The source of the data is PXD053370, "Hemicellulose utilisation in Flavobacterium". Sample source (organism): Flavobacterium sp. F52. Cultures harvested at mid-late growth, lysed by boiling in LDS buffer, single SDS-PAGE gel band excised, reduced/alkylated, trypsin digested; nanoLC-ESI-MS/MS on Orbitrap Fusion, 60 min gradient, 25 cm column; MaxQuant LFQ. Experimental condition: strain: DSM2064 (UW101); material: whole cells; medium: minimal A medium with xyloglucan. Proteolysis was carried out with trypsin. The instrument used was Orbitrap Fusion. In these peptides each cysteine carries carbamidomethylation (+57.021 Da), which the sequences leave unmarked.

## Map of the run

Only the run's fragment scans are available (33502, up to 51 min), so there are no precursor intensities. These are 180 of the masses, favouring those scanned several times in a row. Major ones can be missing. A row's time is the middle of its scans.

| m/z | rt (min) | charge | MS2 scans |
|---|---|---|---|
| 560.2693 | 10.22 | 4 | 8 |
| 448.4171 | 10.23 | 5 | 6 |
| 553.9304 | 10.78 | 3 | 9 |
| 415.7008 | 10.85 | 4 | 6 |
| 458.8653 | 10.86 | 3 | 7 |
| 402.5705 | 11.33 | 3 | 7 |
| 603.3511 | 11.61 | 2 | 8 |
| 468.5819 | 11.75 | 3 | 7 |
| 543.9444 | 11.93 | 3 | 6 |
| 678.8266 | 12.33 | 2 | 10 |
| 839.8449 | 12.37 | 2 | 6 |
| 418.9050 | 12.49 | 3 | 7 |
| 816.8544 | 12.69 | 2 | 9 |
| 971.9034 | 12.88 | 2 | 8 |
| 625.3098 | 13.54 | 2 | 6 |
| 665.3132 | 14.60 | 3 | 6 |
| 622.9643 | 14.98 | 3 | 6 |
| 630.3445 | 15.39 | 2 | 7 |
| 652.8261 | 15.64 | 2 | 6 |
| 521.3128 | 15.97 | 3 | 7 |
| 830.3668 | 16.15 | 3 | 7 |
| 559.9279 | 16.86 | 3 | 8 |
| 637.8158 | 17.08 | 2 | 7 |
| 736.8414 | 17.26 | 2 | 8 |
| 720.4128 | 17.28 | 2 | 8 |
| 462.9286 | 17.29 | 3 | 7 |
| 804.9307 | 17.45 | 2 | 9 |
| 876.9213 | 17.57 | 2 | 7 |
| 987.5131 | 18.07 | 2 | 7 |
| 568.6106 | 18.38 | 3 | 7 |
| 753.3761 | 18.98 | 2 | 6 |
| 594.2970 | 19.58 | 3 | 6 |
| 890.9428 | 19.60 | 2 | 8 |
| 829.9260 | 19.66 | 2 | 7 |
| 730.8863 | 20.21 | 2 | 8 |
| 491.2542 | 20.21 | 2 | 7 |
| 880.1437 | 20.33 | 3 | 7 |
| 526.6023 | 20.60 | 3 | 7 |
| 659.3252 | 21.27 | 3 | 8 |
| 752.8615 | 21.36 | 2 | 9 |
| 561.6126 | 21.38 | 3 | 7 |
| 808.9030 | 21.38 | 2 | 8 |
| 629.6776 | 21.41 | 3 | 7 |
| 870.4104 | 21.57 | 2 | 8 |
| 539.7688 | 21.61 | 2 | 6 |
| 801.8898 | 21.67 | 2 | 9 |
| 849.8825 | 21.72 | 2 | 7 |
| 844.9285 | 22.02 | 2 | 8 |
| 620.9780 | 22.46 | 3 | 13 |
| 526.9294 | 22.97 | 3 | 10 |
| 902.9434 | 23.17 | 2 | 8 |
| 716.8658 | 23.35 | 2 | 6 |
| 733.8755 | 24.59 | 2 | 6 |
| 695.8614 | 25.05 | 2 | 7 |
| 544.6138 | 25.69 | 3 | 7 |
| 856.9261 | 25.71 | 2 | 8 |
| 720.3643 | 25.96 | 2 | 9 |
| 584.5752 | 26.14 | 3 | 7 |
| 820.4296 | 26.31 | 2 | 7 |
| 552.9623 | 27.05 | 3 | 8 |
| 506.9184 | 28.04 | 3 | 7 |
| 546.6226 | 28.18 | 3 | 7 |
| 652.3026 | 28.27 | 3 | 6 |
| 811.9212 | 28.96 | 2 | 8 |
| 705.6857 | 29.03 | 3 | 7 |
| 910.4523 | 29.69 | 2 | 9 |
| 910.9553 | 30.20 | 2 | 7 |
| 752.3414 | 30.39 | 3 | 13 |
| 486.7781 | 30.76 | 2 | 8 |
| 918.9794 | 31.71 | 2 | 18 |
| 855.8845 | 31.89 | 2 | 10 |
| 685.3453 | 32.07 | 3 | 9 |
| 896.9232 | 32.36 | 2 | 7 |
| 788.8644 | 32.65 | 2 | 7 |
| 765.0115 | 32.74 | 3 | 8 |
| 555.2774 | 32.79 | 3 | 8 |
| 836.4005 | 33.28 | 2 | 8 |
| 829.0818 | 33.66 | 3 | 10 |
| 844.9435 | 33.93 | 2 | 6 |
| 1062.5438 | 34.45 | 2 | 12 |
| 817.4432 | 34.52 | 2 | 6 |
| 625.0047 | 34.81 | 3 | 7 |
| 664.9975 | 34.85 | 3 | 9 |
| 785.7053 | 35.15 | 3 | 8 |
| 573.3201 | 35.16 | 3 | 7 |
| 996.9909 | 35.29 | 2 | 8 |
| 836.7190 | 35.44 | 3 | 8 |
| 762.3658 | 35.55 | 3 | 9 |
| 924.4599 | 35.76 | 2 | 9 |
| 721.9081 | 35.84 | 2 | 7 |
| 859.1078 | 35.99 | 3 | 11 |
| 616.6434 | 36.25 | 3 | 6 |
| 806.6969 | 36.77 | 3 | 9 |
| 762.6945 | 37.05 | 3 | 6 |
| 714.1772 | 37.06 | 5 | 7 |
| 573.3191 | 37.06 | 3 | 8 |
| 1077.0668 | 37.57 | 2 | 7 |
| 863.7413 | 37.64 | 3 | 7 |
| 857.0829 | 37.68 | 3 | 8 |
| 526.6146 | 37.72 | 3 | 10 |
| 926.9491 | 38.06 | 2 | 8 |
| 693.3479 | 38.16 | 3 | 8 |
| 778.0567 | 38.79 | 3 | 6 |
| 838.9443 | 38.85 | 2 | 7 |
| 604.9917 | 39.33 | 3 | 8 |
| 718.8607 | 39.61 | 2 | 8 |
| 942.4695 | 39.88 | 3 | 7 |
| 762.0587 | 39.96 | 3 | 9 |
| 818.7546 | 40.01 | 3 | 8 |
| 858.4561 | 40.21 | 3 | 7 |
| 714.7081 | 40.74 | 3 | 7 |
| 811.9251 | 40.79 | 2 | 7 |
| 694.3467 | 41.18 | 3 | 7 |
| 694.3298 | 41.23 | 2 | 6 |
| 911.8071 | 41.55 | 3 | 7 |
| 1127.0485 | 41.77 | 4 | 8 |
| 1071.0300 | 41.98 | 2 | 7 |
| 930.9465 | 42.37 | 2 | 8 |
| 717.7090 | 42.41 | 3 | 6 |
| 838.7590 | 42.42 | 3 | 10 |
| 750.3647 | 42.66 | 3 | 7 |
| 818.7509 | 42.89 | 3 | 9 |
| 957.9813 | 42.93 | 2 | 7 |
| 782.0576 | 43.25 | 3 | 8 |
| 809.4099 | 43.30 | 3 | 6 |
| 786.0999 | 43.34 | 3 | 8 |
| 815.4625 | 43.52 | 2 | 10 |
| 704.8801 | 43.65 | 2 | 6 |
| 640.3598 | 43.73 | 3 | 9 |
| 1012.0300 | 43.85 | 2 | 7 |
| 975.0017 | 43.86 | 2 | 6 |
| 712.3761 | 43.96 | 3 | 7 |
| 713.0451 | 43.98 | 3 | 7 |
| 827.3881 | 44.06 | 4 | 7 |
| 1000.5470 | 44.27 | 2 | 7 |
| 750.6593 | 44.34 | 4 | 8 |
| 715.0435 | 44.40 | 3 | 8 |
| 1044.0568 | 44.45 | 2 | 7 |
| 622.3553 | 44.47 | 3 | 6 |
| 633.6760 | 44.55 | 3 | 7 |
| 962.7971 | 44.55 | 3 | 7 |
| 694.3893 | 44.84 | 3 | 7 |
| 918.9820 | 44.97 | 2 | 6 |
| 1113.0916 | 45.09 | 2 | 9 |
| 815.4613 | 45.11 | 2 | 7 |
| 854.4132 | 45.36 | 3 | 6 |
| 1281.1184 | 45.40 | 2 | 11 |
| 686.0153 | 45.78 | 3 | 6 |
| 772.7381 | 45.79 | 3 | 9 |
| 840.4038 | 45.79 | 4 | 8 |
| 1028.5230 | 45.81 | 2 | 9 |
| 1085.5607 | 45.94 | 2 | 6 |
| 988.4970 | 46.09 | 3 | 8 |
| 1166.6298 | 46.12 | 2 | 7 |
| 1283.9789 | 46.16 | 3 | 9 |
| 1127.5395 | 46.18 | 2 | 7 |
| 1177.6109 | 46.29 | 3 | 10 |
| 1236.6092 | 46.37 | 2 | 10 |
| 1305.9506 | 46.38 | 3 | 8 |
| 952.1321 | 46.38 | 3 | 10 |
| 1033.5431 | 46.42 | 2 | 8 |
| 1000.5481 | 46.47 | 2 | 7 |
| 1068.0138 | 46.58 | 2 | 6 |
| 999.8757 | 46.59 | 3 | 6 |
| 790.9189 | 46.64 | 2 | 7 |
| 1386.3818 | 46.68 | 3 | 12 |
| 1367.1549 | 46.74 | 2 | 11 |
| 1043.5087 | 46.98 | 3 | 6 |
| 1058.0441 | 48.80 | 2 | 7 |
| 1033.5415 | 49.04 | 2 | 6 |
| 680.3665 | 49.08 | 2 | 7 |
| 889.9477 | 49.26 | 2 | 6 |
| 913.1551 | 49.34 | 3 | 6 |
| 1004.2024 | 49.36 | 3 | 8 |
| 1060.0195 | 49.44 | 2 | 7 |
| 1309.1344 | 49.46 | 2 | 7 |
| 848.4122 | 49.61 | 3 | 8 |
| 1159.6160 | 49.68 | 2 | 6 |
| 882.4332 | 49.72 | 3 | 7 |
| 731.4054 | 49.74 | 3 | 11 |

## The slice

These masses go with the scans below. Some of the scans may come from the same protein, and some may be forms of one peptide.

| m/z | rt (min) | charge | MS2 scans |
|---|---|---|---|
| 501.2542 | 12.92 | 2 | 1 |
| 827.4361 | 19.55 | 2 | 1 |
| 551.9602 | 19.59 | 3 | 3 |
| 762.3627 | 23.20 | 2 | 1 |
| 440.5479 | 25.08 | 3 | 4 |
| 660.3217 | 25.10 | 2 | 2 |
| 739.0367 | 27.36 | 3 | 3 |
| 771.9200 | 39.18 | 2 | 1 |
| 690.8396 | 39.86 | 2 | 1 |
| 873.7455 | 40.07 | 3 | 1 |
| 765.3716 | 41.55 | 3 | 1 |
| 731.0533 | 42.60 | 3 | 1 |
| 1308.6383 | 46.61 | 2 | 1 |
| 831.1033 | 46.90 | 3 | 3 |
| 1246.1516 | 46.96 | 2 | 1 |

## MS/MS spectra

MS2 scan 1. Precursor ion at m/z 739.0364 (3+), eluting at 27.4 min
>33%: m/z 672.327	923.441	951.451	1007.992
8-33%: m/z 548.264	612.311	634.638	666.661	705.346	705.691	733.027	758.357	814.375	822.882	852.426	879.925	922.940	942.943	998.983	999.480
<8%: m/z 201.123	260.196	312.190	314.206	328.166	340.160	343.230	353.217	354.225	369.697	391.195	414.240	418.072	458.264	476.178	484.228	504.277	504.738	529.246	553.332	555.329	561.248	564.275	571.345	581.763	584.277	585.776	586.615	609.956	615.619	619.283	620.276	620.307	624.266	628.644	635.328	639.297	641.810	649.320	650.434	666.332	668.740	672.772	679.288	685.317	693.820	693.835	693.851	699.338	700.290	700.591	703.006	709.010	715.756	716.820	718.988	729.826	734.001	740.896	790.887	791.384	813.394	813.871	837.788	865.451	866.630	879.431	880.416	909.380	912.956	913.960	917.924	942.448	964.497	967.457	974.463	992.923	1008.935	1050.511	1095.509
What each peak is: 1007.99 = y17(2+); 672.33 = y17(3+); 951.45 = y16(2+); 822.88 = y13(2+); 922.94 = y15(2+); 852.43 = y7; 634.64 = y16(3+); 999.48 = y17-NH3(2+); 758.36 = y12(2+); 814.38 = y13-NH3(2+); 548.26 = y9(2+); 733.03 = precursor-H2O(3+); 612.31 = y10(2+); 942.94 = y16-NH3(2+); 998.98 = y17-H2O(2+); 504.28 = y4; 693.84 = y11(2+); 942.45 = y16-H2O(2+); 201.12 = b2; 314.21 = b3; 813.87 = y13-H2O(2+); 484.23 = y8(2+); 685.32 = y11-NH3(2+); 369.70 = y6(2+); 458.26 = b5; 391.20 = y3; 879.43 = y14(2+); 912.96 = b16(2+); 1095.51 = y9; 553.33 = b6-H2O; 571.35 = b6; 564.28 = internal PHLTD; 353.22 = b4-H2O; 967.46 = y8
Suggested sequence: TVIGSIEEYKQDNPHLTDR
Probability: 99%

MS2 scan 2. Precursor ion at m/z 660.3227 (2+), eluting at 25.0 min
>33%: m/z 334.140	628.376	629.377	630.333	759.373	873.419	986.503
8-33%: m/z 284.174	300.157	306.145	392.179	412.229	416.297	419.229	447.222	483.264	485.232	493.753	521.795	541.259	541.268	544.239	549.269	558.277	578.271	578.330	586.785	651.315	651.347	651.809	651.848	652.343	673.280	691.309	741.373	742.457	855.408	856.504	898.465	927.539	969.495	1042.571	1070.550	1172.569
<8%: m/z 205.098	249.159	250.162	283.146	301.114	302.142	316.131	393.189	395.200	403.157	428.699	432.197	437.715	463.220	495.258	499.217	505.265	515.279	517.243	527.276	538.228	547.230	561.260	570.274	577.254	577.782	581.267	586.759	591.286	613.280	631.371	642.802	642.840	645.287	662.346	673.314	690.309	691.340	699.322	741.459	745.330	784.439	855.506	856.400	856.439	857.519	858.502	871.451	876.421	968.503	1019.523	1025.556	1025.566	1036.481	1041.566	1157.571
What each peak is: 873.42 = y7; 334.14 = b3; 630.33 = y5; 759.37 = y6; 986.50 = y8; 586.79 = y10(2+); 651.81 = precursor-NH3(2+); 558.28 = y9(2+); 284.17 = y2; 651.32 = precursor-H2O(2+); 483.26 = y4; 412.23 = y3; 578.27 = b10-H2O(2+); 493.75 = y8(2+); 300.16 = internal GEL; 447.22 = b4; 549.27 = y9-H2O(2+); 419.23 = a4; 673.28 = b6-NH3; 855.41 = y7-H2O; 306.15 = a3; 741.37 = y6-H2O; 1172.57 = y10; 544.24 = b5-NH3; 561.26 = b5; 316.13 = b3-H2O; 1036.48 = b9; 577.78 = y10-H2O(2+); 856.40 = y7-NH3; 395.20 = y3-NH3; 428.70 = y7-NH3(2+); 690.31 = b6; 205.10 = b2; 968.50 = y8-H2O
Suggested sequence: FGELNEFAQHK
Probability: 99%
Further peaks fit a co-eluting peptide: YIDANIPDKIR, 2+, precursor 659.36. Ions: 392.18 = b3; 416.30 = y3; 463.22 = b4; 628.38 = y5; 741.46 = y6; 855.51 = y7; 1041.57 = y9

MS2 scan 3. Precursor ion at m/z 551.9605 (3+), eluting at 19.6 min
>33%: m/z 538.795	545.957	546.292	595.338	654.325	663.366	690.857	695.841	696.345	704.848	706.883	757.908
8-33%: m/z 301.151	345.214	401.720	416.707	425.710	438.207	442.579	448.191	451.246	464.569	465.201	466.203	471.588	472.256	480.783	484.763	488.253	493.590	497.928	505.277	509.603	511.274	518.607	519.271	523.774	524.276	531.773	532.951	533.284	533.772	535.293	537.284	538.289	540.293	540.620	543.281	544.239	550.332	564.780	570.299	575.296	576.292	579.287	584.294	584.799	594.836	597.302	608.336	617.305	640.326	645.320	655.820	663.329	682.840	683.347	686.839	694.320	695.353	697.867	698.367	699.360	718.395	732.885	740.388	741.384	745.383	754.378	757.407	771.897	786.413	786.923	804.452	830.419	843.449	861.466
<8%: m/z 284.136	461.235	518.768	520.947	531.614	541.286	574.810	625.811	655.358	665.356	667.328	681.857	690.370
What each peak is: 704.85 = b12(2+); 654.33 = b11(2+); 546.29 = precursor-H2O(3+) isotope; 545.96 = precursor-H2O(3+); 696.35 = b12-H2O(2+) isotope; 695.84 = b12-H2O(2+); 524.28 = y9-H2O(2+); 597.30 = b10(2+); 533.28 = y9(2+); 645.32 = b11-H2O(2+); 523.77 = b9(2+); 608.34 = y5; 745.38 = b13-H2O(2+); 754.38 = b13(2+)
Suggested sequence: AKFNQVKDDFNTVK
Probability: 45%

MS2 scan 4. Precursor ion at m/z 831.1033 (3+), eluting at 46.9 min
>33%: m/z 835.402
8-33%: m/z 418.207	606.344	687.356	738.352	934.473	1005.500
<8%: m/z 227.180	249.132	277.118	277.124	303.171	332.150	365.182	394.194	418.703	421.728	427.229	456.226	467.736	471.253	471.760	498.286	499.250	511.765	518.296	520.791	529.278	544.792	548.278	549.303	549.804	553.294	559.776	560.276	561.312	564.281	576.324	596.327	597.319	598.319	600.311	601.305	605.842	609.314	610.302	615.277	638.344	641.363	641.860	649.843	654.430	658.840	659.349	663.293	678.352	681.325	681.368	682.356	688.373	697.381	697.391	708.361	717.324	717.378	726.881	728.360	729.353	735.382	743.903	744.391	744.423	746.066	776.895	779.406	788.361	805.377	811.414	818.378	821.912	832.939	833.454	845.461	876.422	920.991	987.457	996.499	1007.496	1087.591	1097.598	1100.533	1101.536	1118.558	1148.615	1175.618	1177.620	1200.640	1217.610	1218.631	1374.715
What each peak is: 835.40 = y8; 418.21 = y8(2+); 738.35 = y7; 1005.50 = y10; 934.47 = y9; 610.30 = y5; 467.74 = y9(2+); 600.31 = internal PVFNAA; 1175.62 = y12; 681.33 = y6; 1118.56 = b10; 788.36 = b7-NH3; 987.46 = b9-H2O; 277.12 = b2; 1217.61 = b11; 805.38 = b7; 818.38 = y8-NH3; 1101.54 = b10-NH3; 876.42 = b8; 1100.53 = b10-H2O; 529.28 = internal PVFNA; 717.32 = b6-NH3
Suggested sequence: EFPVFNAAELVVGIAVPGAGNYTR
Probability: 99%

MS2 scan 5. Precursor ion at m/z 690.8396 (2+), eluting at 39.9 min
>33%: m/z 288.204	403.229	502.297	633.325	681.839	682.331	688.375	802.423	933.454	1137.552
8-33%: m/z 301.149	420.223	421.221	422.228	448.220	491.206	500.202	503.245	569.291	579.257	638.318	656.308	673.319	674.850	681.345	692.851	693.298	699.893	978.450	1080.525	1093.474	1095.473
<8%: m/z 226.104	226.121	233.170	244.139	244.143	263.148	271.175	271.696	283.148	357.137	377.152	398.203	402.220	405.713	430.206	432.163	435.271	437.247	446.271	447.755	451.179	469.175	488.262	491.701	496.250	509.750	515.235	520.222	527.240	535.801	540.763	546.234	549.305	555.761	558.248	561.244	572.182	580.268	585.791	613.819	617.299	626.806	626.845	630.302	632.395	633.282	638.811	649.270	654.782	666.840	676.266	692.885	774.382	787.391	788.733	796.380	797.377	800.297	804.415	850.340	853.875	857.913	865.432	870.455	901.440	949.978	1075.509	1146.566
What each peak is: 288.20 = y2; 1137.55 = y9; 933.45 = y7; 802.42 = y6; 681.84 = precursor-H2O(2+); 688.38 = y5; 633.33 = y10(2+); 502.30 = y4; 682.33 = precursor-NH3(2+); 403.23 = y3; 1080.53 = y8; 420.22 = a4; 301.15 = b3; 579.26 = b5; 448.22 = b4; 1093.47 = b9; 693.30 = b6; 978.45 = b8; 226.12 = b2-H2O; 676.27 = b6-NH3; 561.24 = b5-H2O; 540.76 = y8(2+); 430.21 = b4-H2O; 271.18 = y2-NH3
Suggested sequence: DKGFMNWVDLR
Probability: 99%

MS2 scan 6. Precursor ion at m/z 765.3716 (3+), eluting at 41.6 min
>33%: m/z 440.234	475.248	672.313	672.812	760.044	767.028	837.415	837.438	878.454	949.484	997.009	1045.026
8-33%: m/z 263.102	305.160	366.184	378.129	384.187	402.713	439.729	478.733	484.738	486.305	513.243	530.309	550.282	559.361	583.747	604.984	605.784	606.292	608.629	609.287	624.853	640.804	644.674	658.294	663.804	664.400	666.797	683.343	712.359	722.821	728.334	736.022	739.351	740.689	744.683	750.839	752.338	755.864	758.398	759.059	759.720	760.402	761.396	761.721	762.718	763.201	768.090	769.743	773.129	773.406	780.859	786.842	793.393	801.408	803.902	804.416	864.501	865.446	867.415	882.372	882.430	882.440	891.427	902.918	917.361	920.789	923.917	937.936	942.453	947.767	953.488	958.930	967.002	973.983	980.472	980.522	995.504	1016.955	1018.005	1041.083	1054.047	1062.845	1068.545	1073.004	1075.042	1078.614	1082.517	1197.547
What each peak is: no assignments
Suggested sequence: no confident match

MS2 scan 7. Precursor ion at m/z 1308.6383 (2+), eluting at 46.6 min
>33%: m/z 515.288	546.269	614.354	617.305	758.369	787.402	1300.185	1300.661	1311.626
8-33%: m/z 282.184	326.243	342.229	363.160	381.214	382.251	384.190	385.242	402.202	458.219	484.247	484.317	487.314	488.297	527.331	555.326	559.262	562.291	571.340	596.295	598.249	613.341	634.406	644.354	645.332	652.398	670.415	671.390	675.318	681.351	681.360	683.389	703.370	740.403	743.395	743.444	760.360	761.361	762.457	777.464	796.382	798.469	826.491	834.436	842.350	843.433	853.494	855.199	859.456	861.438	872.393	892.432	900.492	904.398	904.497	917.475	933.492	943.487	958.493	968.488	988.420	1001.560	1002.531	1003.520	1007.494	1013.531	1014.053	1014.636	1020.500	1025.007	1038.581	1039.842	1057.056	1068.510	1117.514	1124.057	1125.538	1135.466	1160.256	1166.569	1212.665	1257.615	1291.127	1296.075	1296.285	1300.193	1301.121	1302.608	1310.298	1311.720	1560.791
What each peak is: no assignments
Suggested sequence: unidentified
Seems to contain ions of: VGVIWGAGIGGLETFQEEVMYYAK, 2+, precursor 1309.16. Ions: 381.21 = y3; 555.33 = b5; 675.32 = y5; 683.39 = b7; 853.49 = b9

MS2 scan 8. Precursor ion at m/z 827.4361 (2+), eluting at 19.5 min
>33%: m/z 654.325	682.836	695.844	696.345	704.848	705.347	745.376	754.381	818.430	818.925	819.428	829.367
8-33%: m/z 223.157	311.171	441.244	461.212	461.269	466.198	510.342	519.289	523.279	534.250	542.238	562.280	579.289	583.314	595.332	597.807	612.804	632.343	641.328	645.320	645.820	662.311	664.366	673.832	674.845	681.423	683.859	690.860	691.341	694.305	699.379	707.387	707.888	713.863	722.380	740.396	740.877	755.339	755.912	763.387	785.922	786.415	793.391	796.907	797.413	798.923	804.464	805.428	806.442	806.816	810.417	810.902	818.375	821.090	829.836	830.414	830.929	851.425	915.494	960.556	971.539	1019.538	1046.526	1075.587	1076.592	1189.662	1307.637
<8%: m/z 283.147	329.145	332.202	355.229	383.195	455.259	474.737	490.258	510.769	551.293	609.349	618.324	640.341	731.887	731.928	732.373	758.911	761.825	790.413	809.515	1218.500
What each peak is: 705.35 = b12(2+) isotope; 819.43 = precursor-NH3(2+) isotope; 704.85 = b12(2+); 696.35 = b12-H2O(2+) isotope; 818.93 = precursor-NH3(2+); 695.84 = b12-H2O(2+); 745.38 = b13-H2O(2+); 818.43 = precursor-H2O(2+); 754.38 = b13(2+); 654.33 = b11(2+); 1307.64 = b11; 645.82 = b11-H2O(2+) isotope; 645.32 = b11-H2O(2+); 1046.53 = b9; 461.27 = y4
Suggested sequence: AKFNQVKDDFNTVK
Probability: 60%

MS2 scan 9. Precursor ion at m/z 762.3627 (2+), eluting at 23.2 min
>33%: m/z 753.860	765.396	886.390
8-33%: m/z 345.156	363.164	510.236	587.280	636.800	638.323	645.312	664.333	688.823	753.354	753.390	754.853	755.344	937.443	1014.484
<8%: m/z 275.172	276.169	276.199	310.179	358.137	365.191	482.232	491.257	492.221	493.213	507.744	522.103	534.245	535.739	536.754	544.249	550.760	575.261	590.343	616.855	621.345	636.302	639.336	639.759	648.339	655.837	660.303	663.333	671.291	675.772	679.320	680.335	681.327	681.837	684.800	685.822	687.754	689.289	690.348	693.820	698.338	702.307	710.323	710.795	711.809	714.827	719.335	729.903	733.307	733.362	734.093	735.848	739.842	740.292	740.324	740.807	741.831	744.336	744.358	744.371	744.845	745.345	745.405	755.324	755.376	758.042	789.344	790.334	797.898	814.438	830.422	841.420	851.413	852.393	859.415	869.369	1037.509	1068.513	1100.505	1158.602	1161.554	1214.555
What each peak is: 886.39 = y7; 753.86 = precursor-NH3(2+); 688.82 = y11(2+); 587.28 = y4; 753.35 = precursor-H2O(2+); 510.24 = b4; 363.16 = b3; 636.80 = y10-NH3(2+); 1014.48 = y8; 937.44 = b8; 645.31 = y10(2+); 638.32 = b5; 345.16 = b3-H2O; 276.17 = internal FK; 636.30 = y10-H2O(2+); 789.34 = y6; 1214.56 = b10; 869.37 = y7-NH3; 492.22 = b4-H2O; 702.31 = y5; 491.26 = internal SQFK; 493.21 = b4-NH3; 310.18 = y2; 1161.55 = y9; 550.76 = b9(2+); 1100.51 = b9; 507.74 = y8(2+)
Suggested sequence: FSQFKPSDYNYK
Probability: 99%

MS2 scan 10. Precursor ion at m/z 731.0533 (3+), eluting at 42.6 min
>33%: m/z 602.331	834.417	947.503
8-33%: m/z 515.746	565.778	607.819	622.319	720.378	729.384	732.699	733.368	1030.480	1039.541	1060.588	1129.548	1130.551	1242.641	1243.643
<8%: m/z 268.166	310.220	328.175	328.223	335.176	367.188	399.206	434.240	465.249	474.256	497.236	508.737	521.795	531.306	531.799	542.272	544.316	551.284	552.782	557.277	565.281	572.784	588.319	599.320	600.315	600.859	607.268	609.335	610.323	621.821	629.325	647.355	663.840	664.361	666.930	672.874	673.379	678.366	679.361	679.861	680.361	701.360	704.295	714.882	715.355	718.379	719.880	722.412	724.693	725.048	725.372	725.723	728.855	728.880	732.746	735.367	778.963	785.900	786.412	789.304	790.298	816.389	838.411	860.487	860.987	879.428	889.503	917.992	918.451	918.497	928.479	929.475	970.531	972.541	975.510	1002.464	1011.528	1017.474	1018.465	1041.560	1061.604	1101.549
What each peak is: 1039.54 = y18(2+); 975.51 = b9; 722.41 = y12(2+); 673.38 = y11(2+) isotope; 672.87 = y11(2+); 918.50 = y15(2+) isotope; 664.36 = y11-NH3(2+); 725.05 = precursor-H2O(3+); 778.96 = y13(2+); 725.37 = precursor-NH3(3+); 600.32 = y10-NH3(2+); 917.99 = y15(2+); 860.49 = y14(2+); 972.54 = y8; 610.32 = b11(2+)
Suggested sequence: LGADDYIVKPFEVDELVLR
Probability: 90%
Further peaks fit a co-eluting peptide: IKDGWTDVDVIITMPAVMGK, 3+, precursor 730.38. Ions: 335.18 = y3; 434.24 = y4; 602.33 = y6; 701.36 = b6; 733.37 = y7; 816.39 = b7; 834.42 = y8; 947.50 = y9; 1030.48 = b9; 1060.59 = y10; 1129.55 = b10; 1242.64 = b11

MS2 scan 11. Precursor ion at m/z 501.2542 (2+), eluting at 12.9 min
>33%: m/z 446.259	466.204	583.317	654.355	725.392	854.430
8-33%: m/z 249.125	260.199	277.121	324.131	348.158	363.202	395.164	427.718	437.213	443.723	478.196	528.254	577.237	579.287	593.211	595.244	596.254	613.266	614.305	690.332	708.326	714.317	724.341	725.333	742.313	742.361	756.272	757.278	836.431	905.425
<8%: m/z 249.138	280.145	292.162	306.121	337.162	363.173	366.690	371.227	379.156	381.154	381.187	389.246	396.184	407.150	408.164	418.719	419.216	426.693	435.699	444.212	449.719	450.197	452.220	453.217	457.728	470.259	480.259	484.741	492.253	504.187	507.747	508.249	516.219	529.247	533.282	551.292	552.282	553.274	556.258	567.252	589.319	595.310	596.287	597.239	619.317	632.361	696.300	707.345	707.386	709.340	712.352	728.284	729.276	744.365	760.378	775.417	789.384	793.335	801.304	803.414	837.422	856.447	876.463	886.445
What each peak is: 725.39 = y7; 583.32 = y5; 654.36 = y6; 446.26 = y4; 854.43 = y8; 742.31 = b7; 260.20 = y2; 277.12 = b2; 249.13 = a2; 363.20 = y7(2+); 324.13 = internal HGE; 437.21 = internal HGEI; 528.25 = a5; 427.72 = y8(2+); 836.43 = y8-H2O; 613.27 = b6; 714.32 = a7; 395.16 = internal AHGE; 348.16 = b3; 419.22 = y8-NH3(2+); 337.16 = internal AAHG; 707.39 = y7-H2O; 492.25 = precursor-H2O(2+); 306.12 = internal HGE-H2O; 389.25 = y3; 418.72 = y8-H2O(2+); 837.42 = y8-NH3; 556.26 = b5; 371.23 = y3-H2O; 292.16 = y5(2+)
Suggested sequence: FEAAHGEIK
Probability: 99%

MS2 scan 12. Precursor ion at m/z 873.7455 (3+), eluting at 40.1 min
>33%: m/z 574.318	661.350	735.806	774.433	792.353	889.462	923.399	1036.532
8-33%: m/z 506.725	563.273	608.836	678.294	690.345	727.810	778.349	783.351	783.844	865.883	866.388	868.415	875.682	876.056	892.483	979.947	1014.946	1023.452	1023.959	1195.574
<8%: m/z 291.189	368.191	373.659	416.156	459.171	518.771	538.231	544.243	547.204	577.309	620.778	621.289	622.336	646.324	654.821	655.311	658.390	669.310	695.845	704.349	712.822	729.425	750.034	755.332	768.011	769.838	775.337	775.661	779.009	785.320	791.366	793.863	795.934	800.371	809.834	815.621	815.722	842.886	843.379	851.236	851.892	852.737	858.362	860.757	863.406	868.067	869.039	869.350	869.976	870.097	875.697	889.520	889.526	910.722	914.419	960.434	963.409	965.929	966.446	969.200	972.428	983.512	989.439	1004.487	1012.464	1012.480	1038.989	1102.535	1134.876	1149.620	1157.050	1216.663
What each peak is: 661.35 = y7; 889.46 = y9; 574.32 = y6; 735.81 = b12(2+); 1036.53 = y10; 774.43 = y8; 792.35 = b13(2+); 923.40 = b15(2+); 866.39 = b7-NH3; 979.95 = b16(2+); 865.88 = b14(2+); 563.27 = b9(2+); 1014.95 = b17-NH3(2+); 783.84 = b13-NH3(2+); 506.73 = b8(2+); 678.29 = b11(2+); 690.35 = y13(2+); 1023.45 = b17(2+); 783.35 = b13-H2O(2+); 1195.57 = y21(2+); 620.78 = b10(2+); 416.16 = b3; 518.77 = y10(2+); 1012.46 = b8; 544.24 = b4; 1102.54 = y20(2+); 459.17 = internal LDDD; 1149.62 = y11; 868.07 = precursor-NH3(3+)
Suggested sequence: NDWKPNQELDDDLFDISPSVSGK
Probability: 99%

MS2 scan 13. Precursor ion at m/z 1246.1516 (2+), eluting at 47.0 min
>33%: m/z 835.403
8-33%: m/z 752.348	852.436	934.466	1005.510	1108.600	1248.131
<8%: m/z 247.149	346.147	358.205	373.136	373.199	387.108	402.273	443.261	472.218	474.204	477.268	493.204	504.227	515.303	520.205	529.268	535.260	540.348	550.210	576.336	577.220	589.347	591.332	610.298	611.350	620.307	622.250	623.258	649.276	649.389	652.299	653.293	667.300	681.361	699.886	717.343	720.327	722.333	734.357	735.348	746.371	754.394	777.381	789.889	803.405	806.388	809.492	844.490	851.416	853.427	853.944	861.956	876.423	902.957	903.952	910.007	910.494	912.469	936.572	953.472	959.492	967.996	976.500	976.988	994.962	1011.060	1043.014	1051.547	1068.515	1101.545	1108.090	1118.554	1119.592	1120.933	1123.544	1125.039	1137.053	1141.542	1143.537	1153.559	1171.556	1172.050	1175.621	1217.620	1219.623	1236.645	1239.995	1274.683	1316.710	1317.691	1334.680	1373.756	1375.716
The same neutral mass as scan 4, in a different charge state and at about the same time. Shared peaks include that scan's b8, b10, b11, y5, y8, y9, y10 and y12.
What each peak is: 835.40 = y8; 1005.51 = y10; 1108.60 = y22(2+) isotope; 934.47 = y9; 1108.09 = y22(2+); 1175.62 = y12; 610.30 = y5; 1217.62 = b11; 1274.68 = y13; 876.42 = b8; 1118.55 = b10; 620.31 = b5; 1373.76 = y14; 734.36 = b6; 1316.71 = b12; 535.26 = y4-H2O
Suggested sequence: EFPVFNAAELVVGIAVPGAGNYTR
Probability: 90%

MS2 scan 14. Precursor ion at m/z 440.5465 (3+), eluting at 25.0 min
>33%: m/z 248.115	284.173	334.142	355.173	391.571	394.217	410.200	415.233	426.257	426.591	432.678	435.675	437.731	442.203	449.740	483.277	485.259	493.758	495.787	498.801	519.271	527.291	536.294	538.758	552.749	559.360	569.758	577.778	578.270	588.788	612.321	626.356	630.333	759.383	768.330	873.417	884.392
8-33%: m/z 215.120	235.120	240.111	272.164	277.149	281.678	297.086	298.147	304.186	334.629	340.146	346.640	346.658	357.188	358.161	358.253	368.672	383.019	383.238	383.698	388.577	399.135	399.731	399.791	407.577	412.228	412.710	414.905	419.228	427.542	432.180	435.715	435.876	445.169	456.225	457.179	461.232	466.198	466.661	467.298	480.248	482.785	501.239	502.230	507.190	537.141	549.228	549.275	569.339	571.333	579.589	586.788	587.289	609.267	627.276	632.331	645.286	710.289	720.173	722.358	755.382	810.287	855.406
The same neutral mass as scan 2, at another charge and at about the same time. Shared peaks include that scan's b3, y2, y3, y5, y6, y7, y8(2+) and y10(2+).
What each peak is: 759.38 = y6; 873.42 = y7; 630.33 = y5; 493.76 = y8(2+); 284.17 = y2; 577.78 = y10-H2O(2+); 578.27 = b10-H2O(2+); 483.28 = y4; 334.14 = b3; 412.23 = y3; 855.41 = y7-H2O; 587.29 = y10(2+) isotope; 549.28 = y9-H2O(2+); 586.79 = y10(2+)
Suggested sequence: FGELNEFAQHK
Probability: 90%

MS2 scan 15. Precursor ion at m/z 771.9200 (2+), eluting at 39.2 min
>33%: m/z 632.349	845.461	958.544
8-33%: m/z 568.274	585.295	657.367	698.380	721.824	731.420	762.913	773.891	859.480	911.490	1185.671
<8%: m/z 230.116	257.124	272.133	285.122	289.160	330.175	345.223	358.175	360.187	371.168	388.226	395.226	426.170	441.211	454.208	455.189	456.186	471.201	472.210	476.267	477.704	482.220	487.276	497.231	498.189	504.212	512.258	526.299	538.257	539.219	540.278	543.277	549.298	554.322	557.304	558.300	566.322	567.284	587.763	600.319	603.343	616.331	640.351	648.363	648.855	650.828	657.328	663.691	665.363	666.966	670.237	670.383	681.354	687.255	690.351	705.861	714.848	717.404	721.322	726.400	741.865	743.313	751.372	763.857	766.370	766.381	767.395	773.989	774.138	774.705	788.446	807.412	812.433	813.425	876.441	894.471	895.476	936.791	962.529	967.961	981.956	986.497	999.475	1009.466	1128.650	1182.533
What each peak is: 632.35 = y5; 958.54 = y8; 845.46 = y7; 731.42 = y6; 585.30 = b7; 911.49 = b10; 657.37 = y12(2+); 1185.67 = y11; 568.27 = b7-NH3; 698.38 = b8; 762.91 = precursor-H2O(2+); 455.19 = b6-NH3; 557.30 = a7; 472.21 = b6; 289.16 = y2; 895.48 = b10-NH3 isotope; 894.47 = b10-NH3; 358.18 = b4; 567.28 = b7-H2O; 812.43 = b9; 454.21 = b6-H2O; 388.23 = y3; 670.38 = a8; 330.18 = a4; 230.12 = b3; 257.12 = internal GAQ; 1128.65 = y10; 648.86 = y12-NH3(2+); 272.13 = y2-NH3; 681.35 = b8-NH3
Suggested sequence: TGAQGGILNVPFVNR
Probability: 99%

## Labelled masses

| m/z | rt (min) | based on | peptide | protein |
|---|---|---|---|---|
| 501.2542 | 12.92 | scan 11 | FEAAHGEIK | DUF3467 domain containing protein (A0A444W169) |
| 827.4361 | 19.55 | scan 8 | AKFNQVKDDFNTVK (uncertain) | - |
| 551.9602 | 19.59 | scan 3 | AKFNQVKDDFNTVK (only a guess) | - |
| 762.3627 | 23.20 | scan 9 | FSQFKPSDYNYK | NADH:flavin oxidoreductase (A0A444VZX7) |
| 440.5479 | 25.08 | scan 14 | FGELNEFAQHK | aspS |
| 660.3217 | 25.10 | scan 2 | FGELNEFAQHK | aspS |
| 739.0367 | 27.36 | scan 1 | TVIGSIEEYKQDNPHLTDR | - |
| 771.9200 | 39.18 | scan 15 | TGAQGGILNVPFVNR | - |
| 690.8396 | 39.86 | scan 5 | DKGFMNWVDLR | aspS |
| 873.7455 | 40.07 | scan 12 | NDWKPNQELDDDLFDISPSVSGK | - |
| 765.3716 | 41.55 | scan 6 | unlabelled | - |
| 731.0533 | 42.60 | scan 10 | LGADDYIVKPFEVDELVLR | - |
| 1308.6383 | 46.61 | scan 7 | unlabelled | - |
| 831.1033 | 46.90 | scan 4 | EFPVFNAAELVVGIAVPGAGNYTR | aspS |
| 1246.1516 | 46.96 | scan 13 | EFPVFNAAELVVGIAVPGAGNYTR | aspS |

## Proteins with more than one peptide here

- Scans 2, 4, 5, 13 and 14: 3 peptides of Aspartate--tRNA ligase (aspS, A0AAC9D0I2, Flavobacterium anhuiense). These scans cover residues 30-40 and 295-329 of its 583 residues.